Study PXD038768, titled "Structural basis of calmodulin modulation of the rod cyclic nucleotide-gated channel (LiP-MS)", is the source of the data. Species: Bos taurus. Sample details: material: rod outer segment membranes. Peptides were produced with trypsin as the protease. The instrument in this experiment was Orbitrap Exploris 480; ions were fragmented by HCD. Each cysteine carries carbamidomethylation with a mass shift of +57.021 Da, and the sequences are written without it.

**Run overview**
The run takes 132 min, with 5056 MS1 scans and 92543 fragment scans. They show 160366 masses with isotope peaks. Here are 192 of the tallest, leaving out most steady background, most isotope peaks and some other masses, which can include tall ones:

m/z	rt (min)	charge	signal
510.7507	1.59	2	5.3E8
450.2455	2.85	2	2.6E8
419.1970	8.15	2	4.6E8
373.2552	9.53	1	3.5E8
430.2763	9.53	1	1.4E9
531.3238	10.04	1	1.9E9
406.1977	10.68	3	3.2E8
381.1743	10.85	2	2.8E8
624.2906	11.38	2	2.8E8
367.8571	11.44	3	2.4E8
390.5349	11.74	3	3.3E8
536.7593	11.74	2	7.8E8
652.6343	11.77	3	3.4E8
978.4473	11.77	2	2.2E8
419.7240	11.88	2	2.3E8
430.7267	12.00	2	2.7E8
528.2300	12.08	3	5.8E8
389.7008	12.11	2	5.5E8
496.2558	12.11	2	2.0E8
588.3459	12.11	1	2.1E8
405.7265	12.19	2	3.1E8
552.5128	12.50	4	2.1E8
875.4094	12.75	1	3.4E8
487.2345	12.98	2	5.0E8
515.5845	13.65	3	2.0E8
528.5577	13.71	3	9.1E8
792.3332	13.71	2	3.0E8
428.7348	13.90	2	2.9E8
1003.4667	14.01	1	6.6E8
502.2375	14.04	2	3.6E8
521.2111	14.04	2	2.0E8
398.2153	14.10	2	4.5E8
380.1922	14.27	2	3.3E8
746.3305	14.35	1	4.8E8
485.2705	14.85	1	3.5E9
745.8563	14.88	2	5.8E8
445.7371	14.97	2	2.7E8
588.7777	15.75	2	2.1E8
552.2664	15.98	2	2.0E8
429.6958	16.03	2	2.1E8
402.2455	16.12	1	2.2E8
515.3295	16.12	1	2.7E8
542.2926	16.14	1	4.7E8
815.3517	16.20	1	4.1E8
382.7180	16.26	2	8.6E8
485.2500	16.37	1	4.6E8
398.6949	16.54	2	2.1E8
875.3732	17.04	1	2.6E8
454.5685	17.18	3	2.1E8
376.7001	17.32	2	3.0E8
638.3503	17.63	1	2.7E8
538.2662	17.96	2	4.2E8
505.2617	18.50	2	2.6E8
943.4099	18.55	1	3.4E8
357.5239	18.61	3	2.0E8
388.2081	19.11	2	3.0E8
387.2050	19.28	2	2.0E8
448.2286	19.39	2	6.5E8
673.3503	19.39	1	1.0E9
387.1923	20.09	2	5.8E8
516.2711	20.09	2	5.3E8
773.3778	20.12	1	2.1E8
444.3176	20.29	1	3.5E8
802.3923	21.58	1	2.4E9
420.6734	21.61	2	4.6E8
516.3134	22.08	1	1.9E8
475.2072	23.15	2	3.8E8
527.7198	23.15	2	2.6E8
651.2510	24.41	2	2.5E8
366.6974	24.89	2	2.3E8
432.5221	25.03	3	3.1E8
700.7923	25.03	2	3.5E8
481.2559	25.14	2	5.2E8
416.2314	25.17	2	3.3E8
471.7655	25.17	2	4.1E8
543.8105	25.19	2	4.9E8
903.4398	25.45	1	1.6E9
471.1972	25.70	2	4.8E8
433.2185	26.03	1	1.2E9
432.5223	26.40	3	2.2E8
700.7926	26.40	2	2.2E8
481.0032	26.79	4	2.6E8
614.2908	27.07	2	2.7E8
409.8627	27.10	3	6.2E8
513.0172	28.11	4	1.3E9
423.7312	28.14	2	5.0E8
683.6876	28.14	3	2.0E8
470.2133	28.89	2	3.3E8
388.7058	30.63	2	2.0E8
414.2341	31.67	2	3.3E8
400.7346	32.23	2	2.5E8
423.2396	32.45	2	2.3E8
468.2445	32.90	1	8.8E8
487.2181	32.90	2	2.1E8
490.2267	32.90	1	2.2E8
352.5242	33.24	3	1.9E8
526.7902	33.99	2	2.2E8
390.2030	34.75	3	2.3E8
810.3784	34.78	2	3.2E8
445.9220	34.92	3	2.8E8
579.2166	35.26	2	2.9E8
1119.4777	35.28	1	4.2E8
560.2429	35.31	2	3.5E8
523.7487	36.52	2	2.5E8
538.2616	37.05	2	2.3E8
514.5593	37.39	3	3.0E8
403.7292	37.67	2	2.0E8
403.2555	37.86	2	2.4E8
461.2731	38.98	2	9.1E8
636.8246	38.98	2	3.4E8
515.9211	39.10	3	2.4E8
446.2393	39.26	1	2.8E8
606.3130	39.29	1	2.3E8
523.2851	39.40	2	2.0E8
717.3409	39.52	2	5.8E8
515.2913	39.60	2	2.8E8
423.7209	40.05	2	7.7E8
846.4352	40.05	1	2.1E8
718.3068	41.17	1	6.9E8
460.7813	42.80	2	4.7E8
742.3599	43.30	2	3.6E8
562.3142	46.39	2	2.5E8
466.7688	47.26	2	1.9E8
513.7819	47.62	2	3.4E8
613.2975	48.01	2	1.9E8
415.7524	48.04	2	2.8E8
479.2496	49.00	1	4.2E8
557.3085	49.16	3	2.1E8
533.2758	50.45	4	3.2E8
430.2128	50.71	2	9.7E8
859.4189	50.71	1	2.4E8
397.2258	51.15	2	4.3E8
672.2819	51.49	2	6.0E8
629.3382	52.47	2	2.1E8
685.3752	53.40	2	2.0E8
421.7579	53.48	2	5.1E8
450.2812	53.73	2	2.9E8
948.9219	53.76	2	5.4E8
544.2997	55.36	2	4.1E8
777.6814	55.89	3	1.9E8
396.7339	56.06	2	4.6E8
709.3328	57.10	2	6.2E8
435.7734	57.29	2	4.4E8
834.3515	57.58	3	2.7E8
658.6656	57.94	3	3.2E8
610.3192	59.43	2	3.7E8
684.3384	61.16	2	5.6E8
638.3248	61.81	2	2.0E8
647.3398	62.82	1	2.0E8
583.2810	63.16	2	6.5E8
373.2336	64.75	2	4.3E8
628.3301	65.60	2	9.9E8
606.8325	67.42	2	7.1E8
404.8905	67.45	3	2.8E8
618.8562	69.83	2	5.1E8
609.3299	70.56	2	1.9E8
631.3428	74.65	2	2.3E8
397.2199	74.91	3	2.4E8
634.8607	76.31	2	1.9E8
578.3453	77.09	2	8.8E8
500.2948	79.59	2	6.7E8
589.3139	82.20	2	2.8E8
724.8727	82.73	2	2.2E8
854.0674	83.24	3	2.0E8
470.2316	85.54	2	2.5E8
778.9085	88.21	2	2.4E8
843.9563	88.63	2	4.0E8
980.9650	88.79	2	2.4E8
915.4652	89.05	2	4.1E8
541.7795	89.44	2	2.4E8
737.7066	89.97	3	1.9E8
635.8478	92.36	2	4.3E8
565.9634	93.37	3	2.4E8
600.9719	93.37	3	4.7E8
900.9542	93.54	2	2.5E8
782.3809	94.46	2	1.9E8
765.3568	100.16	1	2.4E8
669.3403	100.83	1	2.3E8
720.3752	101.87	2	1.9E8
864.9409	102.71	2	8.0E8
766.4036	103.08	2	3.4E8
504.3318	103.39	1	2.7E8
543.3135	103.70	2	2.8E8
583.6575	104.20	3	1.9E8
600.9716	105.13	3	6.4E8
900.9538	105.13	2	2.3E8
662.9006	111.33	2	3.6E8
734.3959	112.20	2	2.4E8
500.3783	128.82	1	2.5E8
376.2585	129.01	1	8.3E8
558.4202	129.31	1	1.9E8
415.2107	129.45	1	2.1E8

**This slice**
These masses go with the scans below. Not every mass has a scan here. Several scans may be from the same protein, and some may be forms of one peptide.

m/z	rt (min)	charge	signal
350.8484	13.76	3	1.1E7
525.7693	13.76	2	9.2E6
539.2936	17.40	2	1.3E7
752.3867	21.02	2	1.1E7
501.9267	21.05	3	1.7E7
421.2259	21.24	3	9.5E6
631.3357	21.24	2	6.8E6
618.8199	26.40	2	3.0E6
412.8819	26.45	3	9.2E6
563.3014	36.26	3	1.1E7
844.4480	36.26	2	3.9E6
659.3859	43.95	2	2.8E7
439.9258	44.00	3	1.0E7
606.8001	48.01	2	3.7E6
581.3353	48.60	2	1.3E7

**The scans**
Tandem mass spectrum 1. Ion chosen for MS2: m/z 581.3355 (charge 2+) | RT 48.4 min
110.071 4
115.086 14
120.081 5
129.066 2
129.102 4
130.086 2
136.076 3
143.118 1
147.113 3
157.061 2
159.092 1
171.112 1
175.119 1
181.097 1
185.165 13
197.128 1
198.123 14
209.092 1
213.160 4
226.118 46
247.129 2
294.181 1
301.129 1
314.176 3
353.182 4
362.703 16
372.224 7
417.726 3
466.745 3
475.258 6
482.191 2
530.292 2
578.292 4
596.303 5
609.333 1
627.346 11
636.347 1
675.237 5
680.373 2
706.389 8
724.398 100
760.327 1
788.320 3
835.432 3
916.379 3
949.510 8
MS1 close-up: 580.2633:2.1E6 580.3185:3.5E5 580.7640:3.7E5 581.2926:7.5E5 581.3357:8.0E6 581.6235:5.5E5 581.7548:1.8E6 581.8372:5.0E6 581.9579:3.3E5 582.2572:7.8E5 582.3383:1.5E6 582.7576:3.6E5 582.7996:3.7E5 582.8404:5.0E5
Sequence: VLPQPPGTPQK (prob. 0.99)
Annotated peaks: 129.102 -> y1-18; 130.086 -> y1-17; 147.113 -> y1; 185.165 -> a2; 198.123 -> int PQ-28; 213.160 -> b2; 226.118 -> int PQ; 314.176 -> y6^2; 353.182 -> int PPGT; 362.703 -> y7^2; 372.224 -> y3; 417.726 -> y8-18^2; 466.745 -> y9-17^2; 475.258 -> y9^2; 530.292 -> y5; 578.292 -> int PQPPGT; 609.333 -> y6-18; 627.346 -> y6; 706.389 -> y7-18; 724.398 -> y7; 835.432 -> y8-17; 949.510 -> y9

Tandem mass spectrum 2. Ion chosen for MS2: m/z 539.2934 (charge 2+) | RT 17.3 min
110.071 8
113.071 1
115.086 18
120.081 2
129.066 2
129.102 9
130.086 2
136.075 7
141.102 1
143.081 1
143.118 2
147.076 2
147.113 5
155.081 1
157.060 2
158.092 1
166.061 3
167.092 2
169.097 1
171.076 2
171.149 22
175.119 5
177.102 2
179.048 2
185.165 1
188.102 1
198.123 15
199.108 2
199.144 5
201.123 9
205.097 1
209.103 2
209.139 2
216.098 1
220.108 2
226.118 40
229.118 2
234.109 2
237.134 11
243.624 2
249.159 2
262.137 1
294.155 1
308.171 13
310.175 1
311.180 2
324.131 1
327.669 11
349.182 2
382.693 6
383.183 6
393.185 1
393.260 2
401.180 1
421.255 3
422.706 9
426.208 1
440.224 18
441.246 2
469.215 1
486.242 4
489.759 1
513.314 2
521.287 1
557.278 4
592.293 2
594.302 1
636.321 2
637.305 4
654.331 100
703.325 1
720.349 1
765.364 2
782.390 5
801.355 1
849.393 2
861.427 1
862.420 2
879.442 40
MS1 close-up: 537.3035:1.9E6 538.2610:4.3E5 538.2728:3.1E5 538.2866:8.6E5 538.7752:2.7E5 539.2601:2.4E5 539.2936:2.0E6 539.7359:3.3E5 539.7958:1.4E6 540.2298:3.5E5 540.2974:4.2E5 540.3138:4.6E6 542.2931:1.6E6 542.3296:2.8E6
Sequence: VVPQPAHSSR (prob. 0.99)
Annotated peaks: 110.071 -> Imm-H; 141.102 -> int PA-28; 158.092 -> y1-17; 169.097 -> int PA; 171.149 -> a2; 175.119 -> y1; 198.123 -> int PQ-28; 199.144 -> b2; 209.103 -> int AH; 226.118 -> int PQ; 327.669 -> y6^2; 349.182 -> y3; 382.693 -> y7-18^2; 383.183 -> y7-17^2; 393.185 -> int PAHS; 440.224 -> y8^2; 469.215 -> y4-17; 486.242 -> y4; 489.759 -> y9^2; 557.278 -> y5; 636.321 -> y6-18; 637.305 -> y6-17; 654.331 -> y6; 765.364 -> y7-17; 782.390 -> y7; 861.427 -> y8-18; 862.420 -> y8-17; 879.442 -> y8

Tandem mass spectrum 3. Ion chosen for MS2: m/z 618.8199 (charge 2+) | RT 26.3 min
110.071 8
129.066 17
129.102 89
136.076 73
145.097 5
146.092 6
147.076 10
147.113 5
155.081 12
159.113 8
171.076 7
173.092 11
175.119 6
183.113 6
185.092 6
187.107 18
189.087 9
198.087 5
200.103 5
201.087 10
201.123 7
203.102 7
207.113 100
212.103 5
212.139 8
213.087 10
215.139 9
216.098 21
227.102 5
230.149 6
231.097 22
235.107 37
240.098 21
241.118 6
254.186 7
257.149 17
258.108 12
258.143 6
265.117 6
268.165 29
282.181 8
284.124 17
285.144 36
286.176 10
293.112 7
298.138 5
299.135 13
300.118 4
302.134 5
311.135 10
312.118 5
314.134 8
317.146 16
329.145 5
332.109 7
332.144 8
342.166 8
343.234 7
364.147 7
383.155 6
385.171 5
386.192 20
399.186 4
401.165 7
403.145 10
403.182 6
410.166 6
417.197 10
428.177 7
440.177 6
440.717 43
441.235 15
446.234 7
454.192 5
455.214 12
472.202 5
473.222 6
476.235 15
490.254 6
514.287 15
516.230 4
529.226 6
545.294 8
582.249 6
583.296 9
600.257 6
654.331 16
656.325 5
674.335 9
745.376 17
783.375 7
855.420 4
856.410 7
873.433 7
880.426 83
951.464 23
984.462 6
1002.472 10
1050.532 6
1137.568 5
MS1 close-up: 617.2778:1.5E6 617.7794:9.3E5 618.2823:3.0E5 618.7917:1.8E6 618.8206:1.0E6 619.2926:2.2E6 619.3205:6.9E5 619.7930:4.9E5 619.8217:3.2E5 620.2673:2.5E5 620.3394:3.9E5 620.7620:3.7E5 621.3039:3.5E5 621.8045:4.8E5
Sequence: VSVAPEAHSSPR (prob. 0.99)
Annotated peaks: 110.071 -> Imm-H; 159.113 -> a2; 175.119 -> y1; 187.107 -> b2; 258.143 -> int SVA; 268.165 -> b3-18; 286.176 -> b3; 298.138 -> int APE; 440.717 -> y8^2; 446.234 -> y4; 476.235 -> y9^2; 583.296 -> y5; 654.331 -> y6; 783.375 -> y7; 880.426 -> y8; 951.464 -> y9; 1050.532 -> y10; 1137.568 -> y11

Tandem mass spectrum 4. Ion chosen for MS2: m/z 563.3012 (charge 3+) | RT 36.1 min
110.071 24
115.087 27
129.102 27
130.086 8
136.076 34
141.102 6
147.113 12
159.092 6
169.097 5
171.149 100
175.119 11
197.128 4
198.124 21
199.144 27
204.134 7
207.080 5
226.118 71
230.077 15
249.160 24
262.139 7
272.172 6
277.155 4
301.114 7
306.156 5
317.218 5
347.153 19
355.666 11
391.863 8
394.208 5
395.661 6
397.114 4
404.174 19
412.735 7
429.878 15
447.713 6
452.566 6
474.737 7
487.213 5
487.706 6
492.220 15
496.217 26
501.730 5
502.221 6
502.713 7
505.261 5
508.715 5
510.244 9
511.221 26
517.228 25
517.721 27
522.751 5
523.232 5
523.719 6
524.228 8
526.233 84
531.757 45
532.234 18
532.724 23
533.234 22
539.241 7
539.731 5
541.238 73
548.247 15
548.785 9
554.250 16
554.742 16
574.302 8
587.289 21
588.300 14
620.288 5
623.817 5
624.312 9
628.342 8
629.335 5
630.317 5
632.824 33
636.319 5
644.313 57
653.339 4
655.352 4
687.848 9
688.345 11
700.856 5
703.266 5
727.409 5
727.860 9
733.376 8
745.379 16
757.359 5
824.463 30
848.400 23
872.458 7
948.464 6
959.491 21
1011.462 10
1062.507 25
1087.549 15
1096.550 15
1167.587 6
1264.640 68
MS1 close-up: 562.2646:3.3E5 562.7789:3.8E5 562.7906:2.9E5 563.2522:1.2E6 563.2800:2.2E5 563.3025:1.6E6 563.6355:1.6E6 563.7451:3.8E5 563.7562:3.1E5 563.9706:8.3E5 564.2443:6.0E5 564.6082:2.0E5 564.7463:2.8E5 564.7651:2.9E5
Against scan 2, the neutral mass is about 610.31 Da heavier. Shared peaks include that scan's b2. Moved by the same mass, divided by the ion's charge: scan 2's y3 to 959.491 (y9 here), y4 to 1096.550 (y10 here), y5 to 1167.587 (y11 here), y6 to 1264.640 (y12 here), y6^2 to 632.824 (y12^2 here).
Sequence: VVPQPAHSSRPSQNIA (prob. 0.90)
Annotated peaks: 110.071 -> Imm-H; 171.149 -> a2; 199.144 -> b2; 306.156 -> int PAH; 394.208 -> int PQPA; 623.817 -> y12-18^2; 624.312 -> y12-17^2; 632.824 -> y12^2; 636.319 -> int PAHSSR; 687.848 -> y13-18^2; 688.345 -> y13-17^2; 745.379 -> y14^2; 872.458 -> y8; 959.491 -> y9; 1096.550 -> y10; 1167.587 -> y11; 1264.640 -> y12

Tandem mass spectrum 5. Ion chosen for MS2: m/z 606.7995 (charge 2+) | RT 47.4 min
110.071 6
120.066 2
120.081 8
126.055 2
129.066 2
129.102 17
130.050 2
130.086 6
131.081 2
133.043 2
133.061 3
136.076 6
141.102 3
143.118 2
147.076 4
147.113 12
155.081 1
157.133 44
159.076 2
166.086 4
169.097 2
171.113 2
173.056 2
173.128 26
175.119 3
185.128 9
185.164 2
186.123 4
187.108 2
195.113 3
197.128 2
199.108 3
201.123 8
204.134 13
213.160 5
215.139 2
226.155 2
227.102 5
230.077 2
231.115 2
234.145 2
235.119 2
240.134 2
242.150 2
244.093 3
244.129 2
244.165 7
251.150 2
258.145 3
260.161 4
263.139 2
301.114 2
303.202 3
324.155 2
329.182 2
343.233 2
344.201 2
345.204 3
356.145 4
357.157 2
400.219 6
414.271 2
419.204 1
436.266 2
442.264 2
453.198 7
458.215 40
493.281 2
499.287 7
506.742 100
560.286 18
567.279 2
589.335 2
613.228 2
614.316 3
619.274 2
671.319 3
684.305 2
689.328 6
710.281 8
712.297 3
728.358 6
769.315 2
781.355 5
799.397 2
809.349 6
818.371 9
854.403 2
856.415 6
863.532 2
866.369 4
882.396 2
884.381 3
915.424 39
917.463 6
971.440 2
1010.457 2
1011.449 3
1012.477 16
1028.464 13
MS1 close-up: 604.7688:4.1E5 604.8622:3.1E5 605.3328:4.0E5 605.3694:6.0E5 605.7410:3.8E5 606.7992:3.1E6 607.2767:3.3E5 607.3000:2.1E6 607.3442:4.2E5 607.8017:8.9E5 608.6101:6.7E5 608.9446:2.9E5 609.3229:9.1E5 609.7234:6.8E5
Sequence: SLPPEEPCVGK (prob. 0.99)
Annotated peaks: 129.102 -> y1-18; 130.086 -> y1-17; 133.043 -> Imm-C(cam); 147.113 -> y1; 173.128 -> a2; 186.123 -> y2-18; 187.108 -> y2-17; 195.113 -> int PP; 199.108 -> int PE-28; 201.123 -> b2; 204.134 -> y2; 227.102 -> int PE; 303.202 -> y3; 324.155 -> int PPE; 356.145 -> int PEE; 357.157 -> int PCV; 453.198 -> int PPEE; 458.215 -> y8^2; 506.742 -> y9^2; 560.286 -> y5; 613.228 -> int PEEPC; 671.319 -> y6-18; 689.328 -> y6; 710.281 -> int PPEEPC; 712.297 -> int PEEPCV; 818.371 -> y7; 915.424 -> y8; 1012.477 -> y9

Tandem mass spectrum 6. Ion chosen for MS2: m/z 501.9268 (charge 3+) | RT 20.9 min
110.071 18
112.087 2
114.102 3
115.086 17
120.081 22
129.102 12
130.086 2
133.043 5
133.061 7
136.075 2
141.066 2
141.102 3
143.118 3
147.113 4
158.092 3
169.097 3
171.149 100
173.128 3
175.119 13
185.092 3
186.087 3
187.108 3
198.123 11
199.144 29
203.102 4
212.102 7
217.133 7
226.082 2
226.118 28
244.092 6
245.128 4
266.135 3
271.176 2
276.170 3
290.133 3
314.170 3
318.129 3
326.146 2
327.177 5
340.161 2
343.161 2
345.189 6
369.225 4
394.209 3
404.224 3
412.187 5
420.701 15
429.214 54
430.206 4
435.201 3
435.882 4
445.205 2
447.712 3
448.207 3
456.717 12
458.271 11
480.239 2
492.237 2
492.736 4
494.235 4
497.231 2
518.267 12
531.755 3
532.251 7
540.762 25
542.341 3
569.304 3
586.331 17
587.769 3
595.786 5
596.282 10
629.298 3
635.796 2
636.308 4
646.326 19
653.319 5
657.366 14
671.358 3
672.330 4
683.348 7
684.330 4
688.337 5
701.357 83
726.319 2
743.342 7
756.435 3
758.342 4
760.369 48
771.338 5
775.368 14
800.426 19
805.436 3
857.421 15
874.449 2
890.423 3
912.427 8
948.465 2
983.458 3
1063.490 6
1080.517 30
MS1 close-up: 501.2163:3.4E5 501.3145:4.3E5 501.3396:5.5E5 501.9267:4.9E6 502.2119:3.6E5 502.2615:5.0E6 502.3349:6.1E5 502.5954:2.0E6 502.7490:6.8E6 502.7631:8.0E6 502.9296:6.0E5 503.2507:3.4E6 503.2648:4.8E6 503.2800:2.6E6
Compared with scan 4, this peptide measures about 184.12 Da lighter. Recurring here: that scan's b2. Moved by the same mass: scan 4's y8 to 688.337 (y6 here), y9 to 775.368 (y7 here), y10 to 912.427 (y8 here), y11 to 983.458 (y9 here), y12 to 1080.517 (y10 here).
Sequence: VVPQPAHSSRPSQN (prob. 0.99)
Annotated peaks: 110.071 -> Imm-H; 112.087 -> Imm-R-17; 133.061 -> y1; 171.149 -> a2; 199.144 -> b2; 244.092 -> y2-17; 394.209 -> int PQPA; 435.882 -> y12^3; 445.205 -> y4; 447.712 -> y8-18^2; 448.207 -> y8-17^2; 456.717 -> y8^2; 492.237 -> y9^2; 531.755 -> y10-18^2; 532.251 -> y10-17^2; 540.762 -> y10^2; 595.786 -> y11-18^2; 596.282 -> y11-17^2; 653.319 -> y12^2; 688.337 -> y6; 758.342 -> y7-17; 775.368 -> y7; 912.427 -> y8; 983.458 -> y9; 1063.490 -> y10-17; 1080.517 -> y10

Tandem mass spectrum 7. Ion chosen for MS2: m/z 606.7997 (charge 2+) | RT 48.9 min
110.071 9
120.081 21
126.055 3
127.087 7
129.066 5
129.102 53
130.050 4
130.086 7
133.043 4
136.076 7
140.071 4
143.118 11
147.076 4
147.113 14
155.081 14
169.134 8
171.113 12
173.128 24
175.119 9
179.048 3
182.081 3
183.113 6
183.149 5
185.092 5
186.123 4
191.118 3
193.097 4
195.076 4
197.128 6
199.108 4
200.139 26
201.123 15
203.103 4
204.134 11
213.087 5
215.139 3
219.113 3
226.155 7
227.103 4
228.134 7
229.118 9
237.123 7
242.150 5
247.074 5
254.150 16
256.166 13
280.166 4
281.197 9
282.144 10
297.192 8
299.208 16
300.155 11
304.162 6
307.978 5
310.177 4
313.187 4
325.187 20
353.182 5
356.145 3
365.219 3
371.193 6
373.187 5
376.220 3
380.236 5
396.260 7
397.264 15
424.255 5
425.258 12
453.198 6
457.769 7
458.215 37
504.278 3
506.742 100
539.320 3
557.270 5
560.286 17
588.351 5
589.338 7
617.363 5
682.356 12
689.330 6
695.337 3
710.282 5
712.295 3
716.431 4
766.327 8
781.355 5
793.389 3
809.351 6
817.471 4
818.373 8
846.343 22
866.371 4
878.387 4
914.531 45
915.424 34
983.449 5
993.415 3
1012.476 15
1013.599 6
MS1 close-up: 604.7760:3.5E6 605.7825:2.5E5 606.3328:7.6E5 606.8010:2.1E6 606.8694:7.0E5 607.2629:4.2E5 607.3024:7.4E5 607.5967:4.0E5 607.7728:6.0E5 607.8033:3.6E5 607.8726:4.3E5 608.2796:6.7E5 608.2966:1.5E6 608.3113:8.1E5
The same precursor as scan 5. Shared peaks include that scan's y2, y5, y6, y7, y8, y8^2, y9 and y9^2.
Sequence: SLPPEEPCVGK (prob. 0.99)
Annotated peaks: 129.102 -> y1-18; 130.086 -> y1-17; 133.043 -> Imm-C(cam); 147.113 -> y1; 173.128 -> a2; 183.113 -> b2-18; 186.123 -> y2-18; 201.123 -> b2; 204.134 -> y2; 280.166 -> b3-18; 356.145 -> int PEE; 453.198 -> int PPEE; 458.215 -> y8^2; 506.742 -> y9^2; 560.286 -> y5; 689.330 -> y6; 710.282 -> int PPEEPC; 712.295 -> int PEEPCV; 818.373 -> y7; 915.424 -> y8; 1012.476 -> y9

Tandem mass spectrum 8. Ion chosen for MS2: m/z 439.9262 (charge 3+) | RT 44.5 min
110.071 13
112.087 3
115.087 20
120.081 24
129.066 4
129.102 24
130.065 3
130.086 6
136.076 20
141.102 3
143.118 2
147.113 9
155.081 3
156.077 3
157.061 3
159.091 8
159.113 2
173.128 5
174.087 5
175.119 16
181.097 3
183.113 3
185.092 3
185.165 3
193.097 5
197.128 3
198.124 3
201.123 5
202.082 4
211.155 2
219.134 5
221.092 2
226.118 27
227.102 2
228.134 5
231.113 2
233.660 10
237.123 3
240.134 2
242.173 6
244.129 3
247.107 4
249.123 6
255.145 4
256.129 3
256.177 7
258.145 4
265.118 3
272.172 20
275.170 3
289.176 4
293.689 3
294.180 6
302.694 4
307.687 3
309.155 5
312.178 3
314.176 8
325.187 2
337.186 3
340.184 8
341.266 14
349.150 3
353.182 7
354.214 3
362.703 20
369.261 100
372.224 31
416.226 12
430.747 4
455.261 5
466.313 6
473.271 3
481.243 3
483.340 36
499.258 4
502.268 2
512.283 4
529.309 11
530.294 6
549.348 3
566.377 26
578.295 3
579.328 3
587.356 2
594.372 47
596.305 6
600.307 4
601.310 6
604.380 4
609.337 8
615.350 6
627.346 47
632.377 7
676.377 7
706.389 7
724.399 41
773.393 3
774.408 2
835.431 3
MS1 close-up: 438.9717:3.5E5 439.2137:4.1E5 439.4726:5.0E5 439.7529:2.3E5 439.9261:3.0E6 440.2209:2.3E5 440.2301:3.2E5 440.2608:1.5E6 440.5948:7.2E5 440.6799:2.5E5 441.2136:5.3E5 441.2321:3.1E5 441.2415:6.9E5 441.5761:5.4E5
Compared with scan 1, this peptide measures about 156.10 Da heavier. Shared peaks include scan 1's y1, y3, y5, y6, y6^2, y7 and y7^2. Shifted by that mass: that scan's b2 to 369.261 (b3 here).
Sequence: RVLPQPPGTPQK (prob. 0.99)
Annotated peaks: 112.087 -> Imm-R-17; 120.081 -> b2-17^2; 129.102 -> y1-18; 130.086 -> y1-17; 147.113 -> y1; 155.081 -> int PG; 198.124 -> int PQ-28; 226.118 -> int PQ; 228.134 -> y4-18^2; 233.660 -> b4^2; 256.129 -> int PGT; 256.177 -> b2; 258.145 -> y2-17; 275.170 -> y2; 289.176 -> b5-17^2; 314.176 -> y6^2; 341.266 -> a3; 353.182 -> int PPGT; 354.214 -> y3-18; 362.703 -> y7^2; 369.261 -> b3; 372.224 -> y3; 455.261 -> y4-18; 466.313 -> b4; 473.271 -> y4; 481.243 -> int PGTPQ; 512.283 -> y5-18; 530.294 -> y5; 566.377 -> a5; 578.295 -> int PQPPGT; 594.372 -> b5; 609.337 -> y6-18; 627.346 -> y6; 706.389 -> y7-18; 724.399 -> y7; 835.431 -> y8-17

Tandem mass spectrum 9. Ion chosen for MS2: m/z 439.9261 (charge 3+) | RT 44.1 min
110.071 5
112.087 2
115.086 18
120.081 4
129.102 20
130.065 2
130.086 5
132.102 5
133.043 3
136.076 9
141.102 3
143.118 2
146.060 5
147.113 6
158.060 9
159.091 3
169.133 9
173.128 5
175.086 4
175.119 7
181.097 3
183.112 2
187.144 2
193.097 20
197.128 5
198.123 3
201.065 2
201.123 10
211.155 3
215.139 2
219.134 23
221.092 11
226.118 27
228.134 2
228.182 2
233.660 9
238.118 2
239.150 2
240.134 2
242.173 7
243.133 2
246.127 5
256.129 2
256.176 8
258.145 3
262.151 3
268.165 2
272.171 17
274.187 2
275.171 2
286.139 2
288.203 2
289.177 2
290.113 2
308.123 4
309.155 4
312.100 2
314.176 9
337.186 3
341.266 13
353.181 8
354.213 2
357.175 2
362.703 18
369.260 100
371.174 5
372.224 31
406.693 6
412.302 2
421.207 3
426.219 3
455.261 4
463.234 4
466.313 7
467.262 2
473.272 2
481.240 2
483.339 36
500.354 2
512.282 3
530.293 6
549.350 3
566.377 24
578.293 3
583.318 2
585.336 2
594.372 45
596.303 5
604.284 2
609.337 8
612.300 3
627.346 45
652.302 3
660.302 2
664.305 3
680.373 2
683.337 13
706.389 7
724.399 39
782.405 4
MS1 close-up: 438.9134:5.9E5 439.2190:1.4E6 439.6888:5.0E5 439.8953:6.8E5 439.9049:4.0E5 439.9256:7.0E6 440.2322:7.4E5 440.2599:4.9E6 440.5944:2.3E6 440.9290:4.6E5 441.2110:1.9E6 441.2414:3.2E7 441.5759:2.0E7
Same precursor as scan 8 and at about the same time. Recurring here: scan 8's y2, y3, y4, y5, y6, y6^2, y7 and y7^2.
Sequence: RVLPQPPGTPQK (prob. 0.99)
Annotated peaks: 112.087 -> Imm-R-17; 120.081 -> b2-17^2; 129.102 -> y1-18; 130.086 -> y1-17; 147.113 -> y1; 198.123 -> int PQ-28; 226.118 -> int PQ; 228.134 -> y4-18^2; 228.182 -> a2; 233.660 -> b4^2; 238.118 -> int PGT-18; 239.150 -> b2-17; 256.129 -> int PGT; 256.176 -> b2; 258.145 -> y2-17; 275.171 -> y2; 289.177 -> b5-17^2; 314.176 -> y6^2; 341.266 -> a3; 353.181 -> int PPGT; 354.213 -> y3-18; 362.703 -> y7^2; 369.260 -> b3; 372.224 -> y3; 455.261 -> y4-18; 466.313 -> b4; 473.272 -> y4; 481.240 -> int PGTPQ; 512.282 -> y5-18; 530.293 -> y5; 566.377 -> a5; 578.293 -> int PQPPGT; 594.372 -> b5; 609.337 -> y6-18; 627.346 -> y6; 706.389 -> y7-18; 724.399 -> y7

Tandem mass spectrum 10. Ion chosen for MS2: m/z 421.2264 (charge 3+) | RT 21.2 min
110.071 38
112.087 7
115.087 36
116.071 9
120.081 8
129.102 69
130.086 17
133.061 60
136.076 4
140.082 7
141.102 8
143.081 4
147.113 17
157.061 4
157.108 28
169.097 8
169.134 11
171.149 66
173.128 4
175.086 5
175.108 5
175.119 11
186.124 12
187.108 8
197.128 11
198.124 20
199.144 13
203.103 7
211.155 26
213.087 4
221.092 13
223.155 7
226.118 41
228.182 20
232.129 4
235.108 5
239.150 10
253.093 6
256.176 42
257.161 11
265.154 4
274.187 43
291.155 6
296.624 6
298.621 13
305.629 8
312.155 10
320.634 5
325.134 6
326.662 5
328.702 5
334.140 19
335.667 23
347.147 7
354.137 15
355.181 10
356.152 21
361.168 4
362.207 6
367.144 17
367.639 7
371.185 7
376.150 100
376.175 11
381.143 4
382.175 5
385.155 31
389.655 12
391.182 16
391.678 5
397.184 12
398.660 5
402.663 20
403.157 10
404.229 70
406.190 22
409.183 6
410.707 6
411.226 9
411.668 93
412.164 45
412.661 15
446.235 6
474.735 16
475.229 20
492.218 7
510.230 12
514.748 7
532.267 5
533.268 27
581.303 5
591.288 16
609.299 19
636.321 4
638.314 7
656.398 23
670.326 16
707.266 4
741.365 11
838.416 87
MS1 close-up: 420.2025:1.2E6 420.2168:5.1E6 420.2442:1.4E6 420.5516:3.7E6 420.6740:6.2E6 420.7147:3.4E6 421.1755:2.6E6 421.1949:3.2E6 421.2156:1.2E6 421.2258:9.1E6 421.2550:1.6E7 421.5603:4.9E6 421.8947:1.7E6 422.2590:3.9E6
Compared with scan 2, the neutral mass is about 184.09 Da heavier. The peaks in common include scan 2's b2. Shifted by that mass, divided by the ion's charge: that scan's y3 to 533.268 (y5 here), y4 to 670.326 (y6 here), y5 to 741.365 (y7 here), y6 to 838.416 (y8 here), y8^2 to 532.267 (y10^2 here).
Sequence: VVPQPAHSSRPS (prob. 0.99)
Annotated peaks: 110.071 -> Imm-H; 112.087 -> Imm-R-17; 171.149 -> a2; 199.144 -> b2; 203.103 -> y2; 326.662 -> y6-18^2; 335.667 -> y6^2; 355.181 -> y10^3; 371.185 -> y7^2; 410.707 -> y8-18^2; 446.235 -> y4; 474.735 -> y9-18^2; 475.229 -> y9-17^2; 532.267 -> y10^2; 533.268 -> y5; 636.321 -> int PAHSSR; 670.326 -> y6; 741.365 -> y7; 838.416 -> y8

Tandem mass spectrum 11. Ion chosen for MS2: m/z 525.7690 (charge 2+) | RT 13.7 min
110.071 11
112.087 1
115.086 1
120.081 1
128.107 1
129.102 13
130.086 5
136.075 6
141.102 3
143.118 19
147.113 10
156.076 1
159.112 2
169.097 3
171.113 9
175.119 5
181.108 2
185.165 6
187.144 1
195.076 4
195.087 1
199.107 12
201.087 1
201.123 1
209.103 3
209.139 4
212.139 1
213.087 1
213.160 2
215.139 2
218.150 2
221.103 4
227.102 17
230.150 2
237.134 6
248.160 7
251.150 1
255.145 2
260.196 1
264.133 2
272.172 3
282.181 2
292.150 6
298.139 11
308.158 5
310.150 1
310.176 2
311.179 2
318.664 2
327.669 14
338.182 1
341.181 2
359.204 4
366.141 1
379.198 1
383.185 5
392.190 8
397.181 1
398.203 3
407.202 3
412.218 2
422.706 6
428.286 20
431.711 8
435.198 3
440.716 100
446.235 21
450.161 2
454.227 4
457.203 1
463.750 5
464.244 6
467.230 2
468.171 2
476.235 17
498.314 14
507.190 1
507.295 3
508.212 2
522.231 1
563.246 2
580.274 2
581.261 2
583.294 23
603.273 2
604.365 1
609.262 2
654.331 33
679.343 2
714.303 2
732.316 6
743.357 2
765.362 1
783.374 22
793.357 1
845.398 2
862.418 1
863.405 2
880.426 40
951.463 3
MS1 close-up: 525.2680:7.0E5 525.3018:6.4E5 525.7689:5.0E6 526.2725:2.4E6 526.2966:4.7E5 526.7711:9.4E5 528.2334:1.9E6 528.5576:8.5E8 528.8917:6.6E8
Relative to scan 3, the neutral mass is about 186.10 Da lighter. Shared peaks include that scan's y4, y5, y6, y7, y8, y8^2, y9 and y9^2.
Sequence: VAPEAHSSPR (prob. 0.99)
Annotated peaks: 110.071 -> Imm-H; 112.087 -> Imm-R-17; 141.102 -> int AP-28; 143.118 -> a2; 169.097 -> int AP; 171.113 -> b2; 175.119 -> y1; 181.108 -> int AH-28; 199.107 -> int PE-28; 201.087 -> int EA; 209.103 -> int AH; 227.102 -> int PE; 255.145 -> y2-17; 272.172 -> y2; 292.150 -> y5^2; 298.139 -> int APE; 318.664 -> y6-18^2; 327.669 -> y6^2; 359.204 -> y3; 379.198 -> b4-18; 383.185 -> y7-18^2; 392.190 -> y7^2; 431.711 -> y8-18^2; 435.198 -> int PEAH; 440.716 -> y8^2; 446.235 -> y4; 467.230 -> y9-18^2; 476.235 -> y9^2; 522.231 -> int PEAHS; 583.294 -> y5; 609.262 -> int PEAHSS; 654.331 -> y6; 765.362 -> y7-18; 783.374 -> y7; 862.418 -> y8-18; 863.405 -> y8-17; 880.426 -> y8; 951.463 -> y9

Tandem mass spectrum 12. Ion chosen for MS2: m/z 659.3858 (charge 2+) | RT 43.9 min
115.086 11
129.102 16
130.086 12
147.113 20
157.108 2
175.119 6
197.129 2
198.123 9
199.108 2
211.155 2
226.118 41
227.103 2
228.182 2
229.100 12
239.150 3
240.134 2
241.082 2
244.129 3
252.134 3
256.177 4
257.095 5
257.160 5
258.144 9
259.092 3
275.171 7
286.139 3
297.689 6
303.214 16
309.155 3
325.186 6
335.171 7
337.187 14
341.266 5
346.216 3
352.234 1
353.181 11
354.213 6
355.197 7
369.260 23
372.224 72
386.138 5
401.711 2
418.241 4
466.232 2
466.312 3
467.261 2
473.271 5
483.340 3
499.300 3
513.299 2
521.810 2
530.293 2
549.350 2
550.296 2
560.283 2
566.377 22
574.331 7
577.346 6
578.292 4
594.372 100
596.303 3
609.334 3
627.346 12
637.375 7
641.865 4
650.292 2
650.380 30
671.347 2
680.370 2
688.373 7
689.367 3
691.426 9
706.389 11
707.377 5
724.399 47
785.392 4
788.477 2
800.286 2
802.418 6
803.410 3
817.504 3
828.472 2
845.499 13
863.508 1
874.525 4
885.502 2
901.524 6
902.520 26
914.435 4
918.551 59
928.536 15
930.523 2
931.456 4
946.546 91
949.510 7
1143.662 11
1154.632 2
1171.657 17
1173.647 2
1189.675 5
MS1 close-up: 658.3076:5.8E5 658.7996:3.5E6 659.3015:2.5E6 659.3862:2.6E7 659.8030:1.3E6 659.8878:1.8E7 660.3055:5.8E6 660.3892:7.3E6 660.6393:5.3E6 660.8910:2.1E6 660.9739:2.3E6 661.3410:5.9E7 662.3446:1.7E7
The same neutral mass as scan 8, at another charge. Recurring here: that scan's b5, y1, y2, y3, y4, y5, y6 and y7.
Sequence: RVLPQPPGTPQK (prob. 0.99)
Annotated peaks: 129.102 -> y1-18; 130.086 -> y1-17; 147.113 -> y1; 198.123 -> int PQ-28; 199.108 -> int TP; 226.118 -> int PQ; 228.182 -> a2; 239.150 -> b2-17; 252.134 -> int PPG; 256.177 -> b2; 257.160 -> y2-18; 258.144 -> y2-17; 275.171 -> y2; 341.266 -> a3; 346.216 -> b6^2; 352.234 -> b3-17; 353.181 -> int PPGT; 354.213 -> y3-18; 355.197 -> y3-17; 369.260 -> b3; 372.224 -> y3; 466.312 -> b4; 473.271 -> y4; 513.299 -> b10-18^2; 530.293 -> y5; 566.377 -> a5; 577.346 -> b5-17; 578.292 -> int PQPPGT; 594.372 -> b5; 609.334 -> y6-18; 627.346 -> y6; 650.380 -> parent-18^2; 691.426 -> b6; 706.389 -> y7-18; 707.377 -> y7-17; 724.399 -> y7; 788.477 -> b7; 817.504 -> a8; 828.472 -> b8-17; 845.499 -> b8; 918.551 -> a9; 928.536 -> b9-18; 946.546 -> b9; 949.510 -> y9; 1143.662 -> a11; 1154.632 -> b11-17; 1171.657 -> b11

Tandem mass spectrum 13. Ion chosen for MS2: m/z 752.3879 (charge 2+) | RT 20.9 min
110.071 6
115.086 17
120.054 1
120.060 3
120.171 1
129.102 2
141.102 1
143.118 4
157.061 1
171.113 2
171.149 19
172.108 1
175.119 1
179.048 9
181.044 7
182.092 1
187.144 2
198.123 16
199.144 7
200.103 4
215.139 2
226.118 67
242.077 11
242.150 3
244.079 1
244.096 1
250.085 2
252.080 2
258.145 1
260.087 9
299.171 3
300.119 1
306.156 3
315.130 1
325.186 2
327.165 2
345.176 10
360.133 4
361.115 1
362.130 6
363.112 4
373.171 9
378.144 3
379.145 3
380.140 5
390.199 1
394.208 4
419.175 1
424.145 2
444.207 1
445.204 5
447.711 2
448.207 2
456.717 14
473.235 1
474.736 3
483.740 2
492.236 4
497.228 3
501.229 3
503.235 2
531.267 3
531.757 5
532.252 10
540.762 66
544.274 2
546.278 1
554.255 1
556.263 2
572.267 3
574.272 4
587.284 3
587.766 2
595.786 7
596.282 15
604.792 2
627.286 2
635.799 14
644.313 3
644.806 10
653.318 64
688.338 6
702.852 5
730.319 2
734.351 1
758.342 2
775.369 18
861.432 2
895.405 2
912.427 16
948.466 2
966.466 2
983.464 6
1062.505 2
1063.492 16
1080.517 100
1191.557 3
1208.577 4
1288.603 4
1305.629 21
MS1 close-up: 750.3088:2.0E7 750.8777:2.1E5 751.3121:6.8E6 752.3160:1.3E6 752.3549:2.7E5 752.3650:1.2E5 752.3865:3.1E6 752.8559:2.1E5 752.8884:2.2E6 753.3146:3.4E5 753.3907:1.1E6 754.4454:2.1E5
The same neutral mass as scan 6, at another charge and at about the same time. Shared peaks include scan 6's y7, y8, y8^2, y9, y9^2, y10, y10^2 and y12^2.
Sequence: VVPQPAHSSRPSQN (prob. 0.99)
Annotated peaks: 110.071 -> Imm-H; 171.149 -> a2; 198.123 -> int PQ-28; 199.144 -> b2; 226.118 -> int PQ; 244.096 -> y2-17; 306.156 -> int PAH; 325.186 -> int VPQ; 394.208 -> int PQPA; 445.204 -> y4; 447.711 -> y8-18^2; 448.207 -> y8-17^2; 456.717 -> y8^2; 492.236 -> y9^2; 531.267 -> int PQPAH; 531.757 -> y10-18^2; 532.252 -> y10-17^2; 540.762 -> y10^2; 595.786 -> y11-18^2; 596.282 -> y11-17^2; 604.792 -> y11^2; 644.313 -> y12-18^2; 644.806 -> y12-17^2; 653.318 -> y12^2; 688.338 -> y6; 702.852 -> y13^2; 758.342 -> y7-17; 775.369 -> y7; 895.405 -> y8-17; 912.427 -> y8; 983.464 -> y9; 1062.505 -> y10-18; 1063.492 -> y10-17; 1080.517 -> y10; 1191.557 -> y11-17; 1208.577 -> y11; 1288.603 -> y12-17; 1305.629 -> y12

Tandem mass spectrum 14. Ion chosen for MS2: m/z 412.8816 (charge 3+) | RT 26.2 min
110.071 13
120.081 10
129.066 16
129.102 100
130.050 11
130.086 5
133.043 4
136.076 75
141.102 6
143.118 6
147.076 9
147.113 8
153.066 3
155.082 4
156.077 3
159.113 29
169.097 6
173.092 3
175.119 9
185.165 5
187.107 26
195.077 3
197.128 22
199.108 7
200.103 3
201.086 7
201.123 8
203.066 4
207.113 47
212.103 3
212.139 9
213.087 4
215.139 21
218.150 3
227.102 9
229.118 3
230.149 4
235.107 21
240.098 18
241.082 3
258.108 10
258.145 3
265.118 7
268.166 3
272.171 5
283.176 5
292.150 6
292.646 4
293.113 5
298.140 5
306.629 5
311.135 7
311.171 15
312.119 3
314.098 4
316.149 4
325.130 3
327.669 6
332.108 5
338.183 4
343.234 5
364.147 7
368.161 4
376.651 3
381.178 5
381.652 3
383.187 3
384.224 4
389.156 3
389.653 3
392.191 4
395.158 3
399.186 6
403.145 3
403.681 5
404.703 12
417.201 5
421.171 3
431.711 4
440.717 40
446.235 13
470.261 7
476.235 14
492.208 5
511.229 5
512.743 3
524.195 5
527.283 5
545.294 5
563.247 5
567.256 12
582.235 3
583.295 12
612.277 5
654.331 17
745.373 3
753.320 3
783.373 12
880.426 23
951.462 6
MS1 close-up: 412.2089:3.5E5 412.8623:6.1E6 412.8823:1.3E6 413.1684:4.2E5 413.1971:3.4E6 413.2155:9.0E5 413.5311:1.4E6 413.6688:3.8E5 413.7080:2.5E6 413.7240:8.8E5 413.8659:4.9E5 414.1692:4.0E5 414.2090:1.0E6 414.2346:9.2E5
The same neutral mass as scan 3, in a different charge state and at about the same time. The peaks in common include scan 3's y4, y5, y6, y7, y8, y8^2, y9 and y9^2.
Sequence: VSVAPEAHSSPR (prob. 0.99)
Annotated peaks: 110.071 -> Imm-H; 159.113 -> a2; 169.097 -> b2-18; 175.119 -> y1; 187.107 -> b2; 258.145 -> int SVA; 268.166 -> b3-18; 272.171 -> y2; 292.150 -> y5^2; 298.140 -> int APE; 327.669 -> y6^2; 383.187 -> y7-18^2; 392.191 -> y7^2; 431.711 -> y8-18^2; 440.717 -> y8^2; 446.235 -> y4; 476.235 -> y9^2; 583.295 -> y5; 654.331 -> y6; 783.373 -> y7; 880.426 -> y8; 951.462 -> y9

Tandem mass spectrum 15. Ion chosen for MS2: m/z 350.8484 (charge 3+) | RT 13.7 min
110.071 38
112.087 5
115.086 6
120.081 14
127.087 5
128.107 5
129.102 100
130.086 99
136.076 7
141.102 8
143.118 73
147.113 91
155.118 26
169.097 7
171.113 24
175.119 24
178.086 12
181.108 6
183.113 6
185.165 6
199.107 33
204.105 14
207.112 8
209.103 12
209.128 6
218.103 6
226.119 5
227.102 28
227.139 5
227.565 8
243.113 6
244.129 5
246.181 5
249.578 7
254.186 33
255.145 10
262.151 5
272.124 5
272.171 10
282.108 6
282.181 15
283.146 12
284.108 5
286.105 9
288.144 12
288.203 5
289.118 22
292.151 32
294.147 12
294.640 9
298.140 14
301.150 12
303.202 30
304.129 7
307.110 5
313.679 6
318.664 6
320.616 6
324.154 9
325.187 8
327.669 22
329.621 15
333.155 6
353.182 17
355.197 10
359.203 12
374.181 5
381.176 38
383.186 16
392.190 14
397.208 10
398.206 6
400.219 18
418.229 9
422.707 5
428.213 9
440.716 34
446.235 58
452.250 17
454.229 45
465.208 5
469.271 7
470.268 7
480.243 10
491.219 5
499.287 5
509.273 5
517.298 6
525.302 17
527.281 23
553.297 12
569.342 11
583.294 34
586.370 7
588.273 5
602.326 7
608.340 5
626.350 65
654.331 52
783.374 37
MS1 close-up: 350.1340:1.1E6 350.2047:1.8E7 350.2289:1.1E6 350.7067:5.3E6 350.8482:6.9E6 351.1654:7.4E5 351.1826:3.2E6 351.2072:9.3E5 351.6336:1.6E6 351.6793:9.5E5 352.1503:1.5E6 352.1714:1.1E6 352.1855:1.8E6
Same neutral mass as scan 11, at another charge and at about the same time. Recurring here: scan 11's y4, y5, y5^2, y6, y6^2, y7, y7^2 and y8^2.
Sequence: VAPEAHSSPR (prob. 0.99)
Annotated peaks: 110.071 -> Imm-H; 112.087 -> Imm-R-17; 143.118 -> a2; 171.113 -> b2; 175.119 -> y1; 255.145 -> y2-17; 272.124 -> int SSP; 272.171 -> y2; 283.146 -> y5-18^2; 292.151 -> y5^2; 294.147 -> b6-18^2; 298.140 -> int APE; 318.664 -> y6-18^2; 327.669 -> y6^2; 359.203 -> y3; 383.186 -> y7-18^2; 392.190 -> y7^2; 397.208 -> b4; 440.716 -> y8^2; 446.235 -> y4; 583.294 -> y5; 654.331 -> y6; 783.374 -> y7

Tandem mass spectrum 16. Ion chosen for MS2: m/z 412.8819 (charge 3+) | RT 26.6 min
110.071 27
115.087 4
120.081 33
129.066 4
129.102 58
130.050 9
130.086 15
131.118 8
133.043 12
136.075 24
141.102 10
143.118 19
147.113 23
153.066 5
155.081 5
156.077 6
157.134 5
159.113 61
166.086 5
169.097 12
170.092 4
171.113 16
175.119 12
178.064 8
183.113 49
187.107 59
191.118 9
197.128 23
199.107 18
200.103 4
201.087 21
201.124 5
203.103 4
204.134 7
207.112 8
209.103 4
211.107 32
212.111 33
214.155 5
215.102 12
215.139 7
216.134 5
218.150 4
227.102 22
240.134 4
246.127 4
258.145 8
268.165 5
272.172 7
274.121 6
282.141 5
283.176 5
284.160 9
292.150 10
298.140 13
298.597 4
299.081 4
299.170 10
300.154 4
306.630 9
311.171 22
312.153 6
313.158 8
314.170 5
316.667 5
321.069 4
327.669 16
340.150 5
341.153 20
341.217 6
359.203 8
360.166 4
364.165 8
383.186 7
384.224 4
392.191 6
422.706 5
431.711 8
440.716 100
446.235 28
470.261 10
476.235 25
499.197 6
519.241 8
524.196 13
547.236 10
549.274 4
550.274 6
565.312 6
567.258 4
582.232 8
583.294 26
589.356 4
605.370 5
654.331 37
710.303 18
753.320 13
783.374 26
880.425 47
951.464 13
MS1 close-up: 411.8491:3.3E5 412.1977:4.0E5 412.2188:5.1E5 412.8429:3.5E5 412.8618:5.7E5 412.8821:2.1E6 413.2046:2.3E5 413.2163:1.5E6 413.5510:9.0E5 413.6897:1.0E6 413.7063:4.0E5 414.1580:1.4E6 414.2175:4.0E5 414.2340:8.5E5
The same precursor as scan 14 and at about the same time. The peaks in common include that scan's y6, y6^2, y7, y7^2, y8, y8^2, y9 and y9^2.
Sequence: VSVAPEAHSSPR (prob. 0.99)
Annotated peaks: 110.071 -> Imm-H; 159.113 -> a2; 169.097 -> b2-18; 175.119 -> y1; 187.107 -> b2; 240.134 -> int SVA-18; 258.145 -> int SVA; 268.165 -> b3-18; 272.172 -> y2; 292.150 -> y5^2; 298.140 -> int APE; 327.669 -> y6^2; 359.203 -> y3; 383.186 -> y7-18^2; 392.191 -> y7^2; 431.711 -> y8-18^2; 440.716 -> y8^2; 446.235 -> y4; 476.235 -> y9^2; 583.294 -> y5; 654.331 -> y6; 783.374 -> y7; 880.425 -> y8; 951.464 -> y9

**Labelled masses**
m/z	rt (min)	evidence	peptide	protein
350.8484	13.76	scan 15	VAPEAHSSPR	CNGB1
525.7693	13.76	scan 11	VAPEAHSSPR	CNGB1
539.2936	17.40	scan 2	VVPQPAHSSR	CNGB1
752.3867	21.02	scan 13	VVPQPAHSSRPSQN	CNGB1
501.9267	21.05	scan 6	VVPQPAHSSRPSQN	CNGB1
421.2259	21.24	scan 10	VVPQPAHSSRPS	CNGB1
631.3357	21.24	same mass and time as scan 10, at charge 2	VVPQPAHSSRPS	CNGB1
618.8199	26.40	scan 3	VSVAPEAHSSPR	CNGB1
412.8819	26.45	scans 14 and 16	VSVAPEAHSSPR	CNGB1
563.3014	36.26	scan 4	VVPQPAHSSRPSQNIA	CNGB1
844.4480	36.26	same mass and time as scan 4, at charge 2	VVPQPAHSSRPSQNIA	CNGB1
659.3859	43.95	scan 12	RVLPQPPGTPQK	CNGB1
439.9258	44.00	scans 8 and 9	RVLPQPPGTPQK	CNGB1
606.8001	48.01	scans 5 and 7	SLPPEEPCVGK	CNGB1
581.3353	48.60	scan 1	VLPQPPGTPQK	CNGB1

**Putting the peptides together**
- Scans 1, 2, 3, 4, 5, 6, 7, 8, 9, 10, 11, 12, 13, 14, 15 and 16: 9 peptides of Cyclic nucleotide-gated channel beta-1 (CNGB1, Q28181). These scans cover residues 7-18, 49-59, 86-97 and 111-126 of its 1394 residues.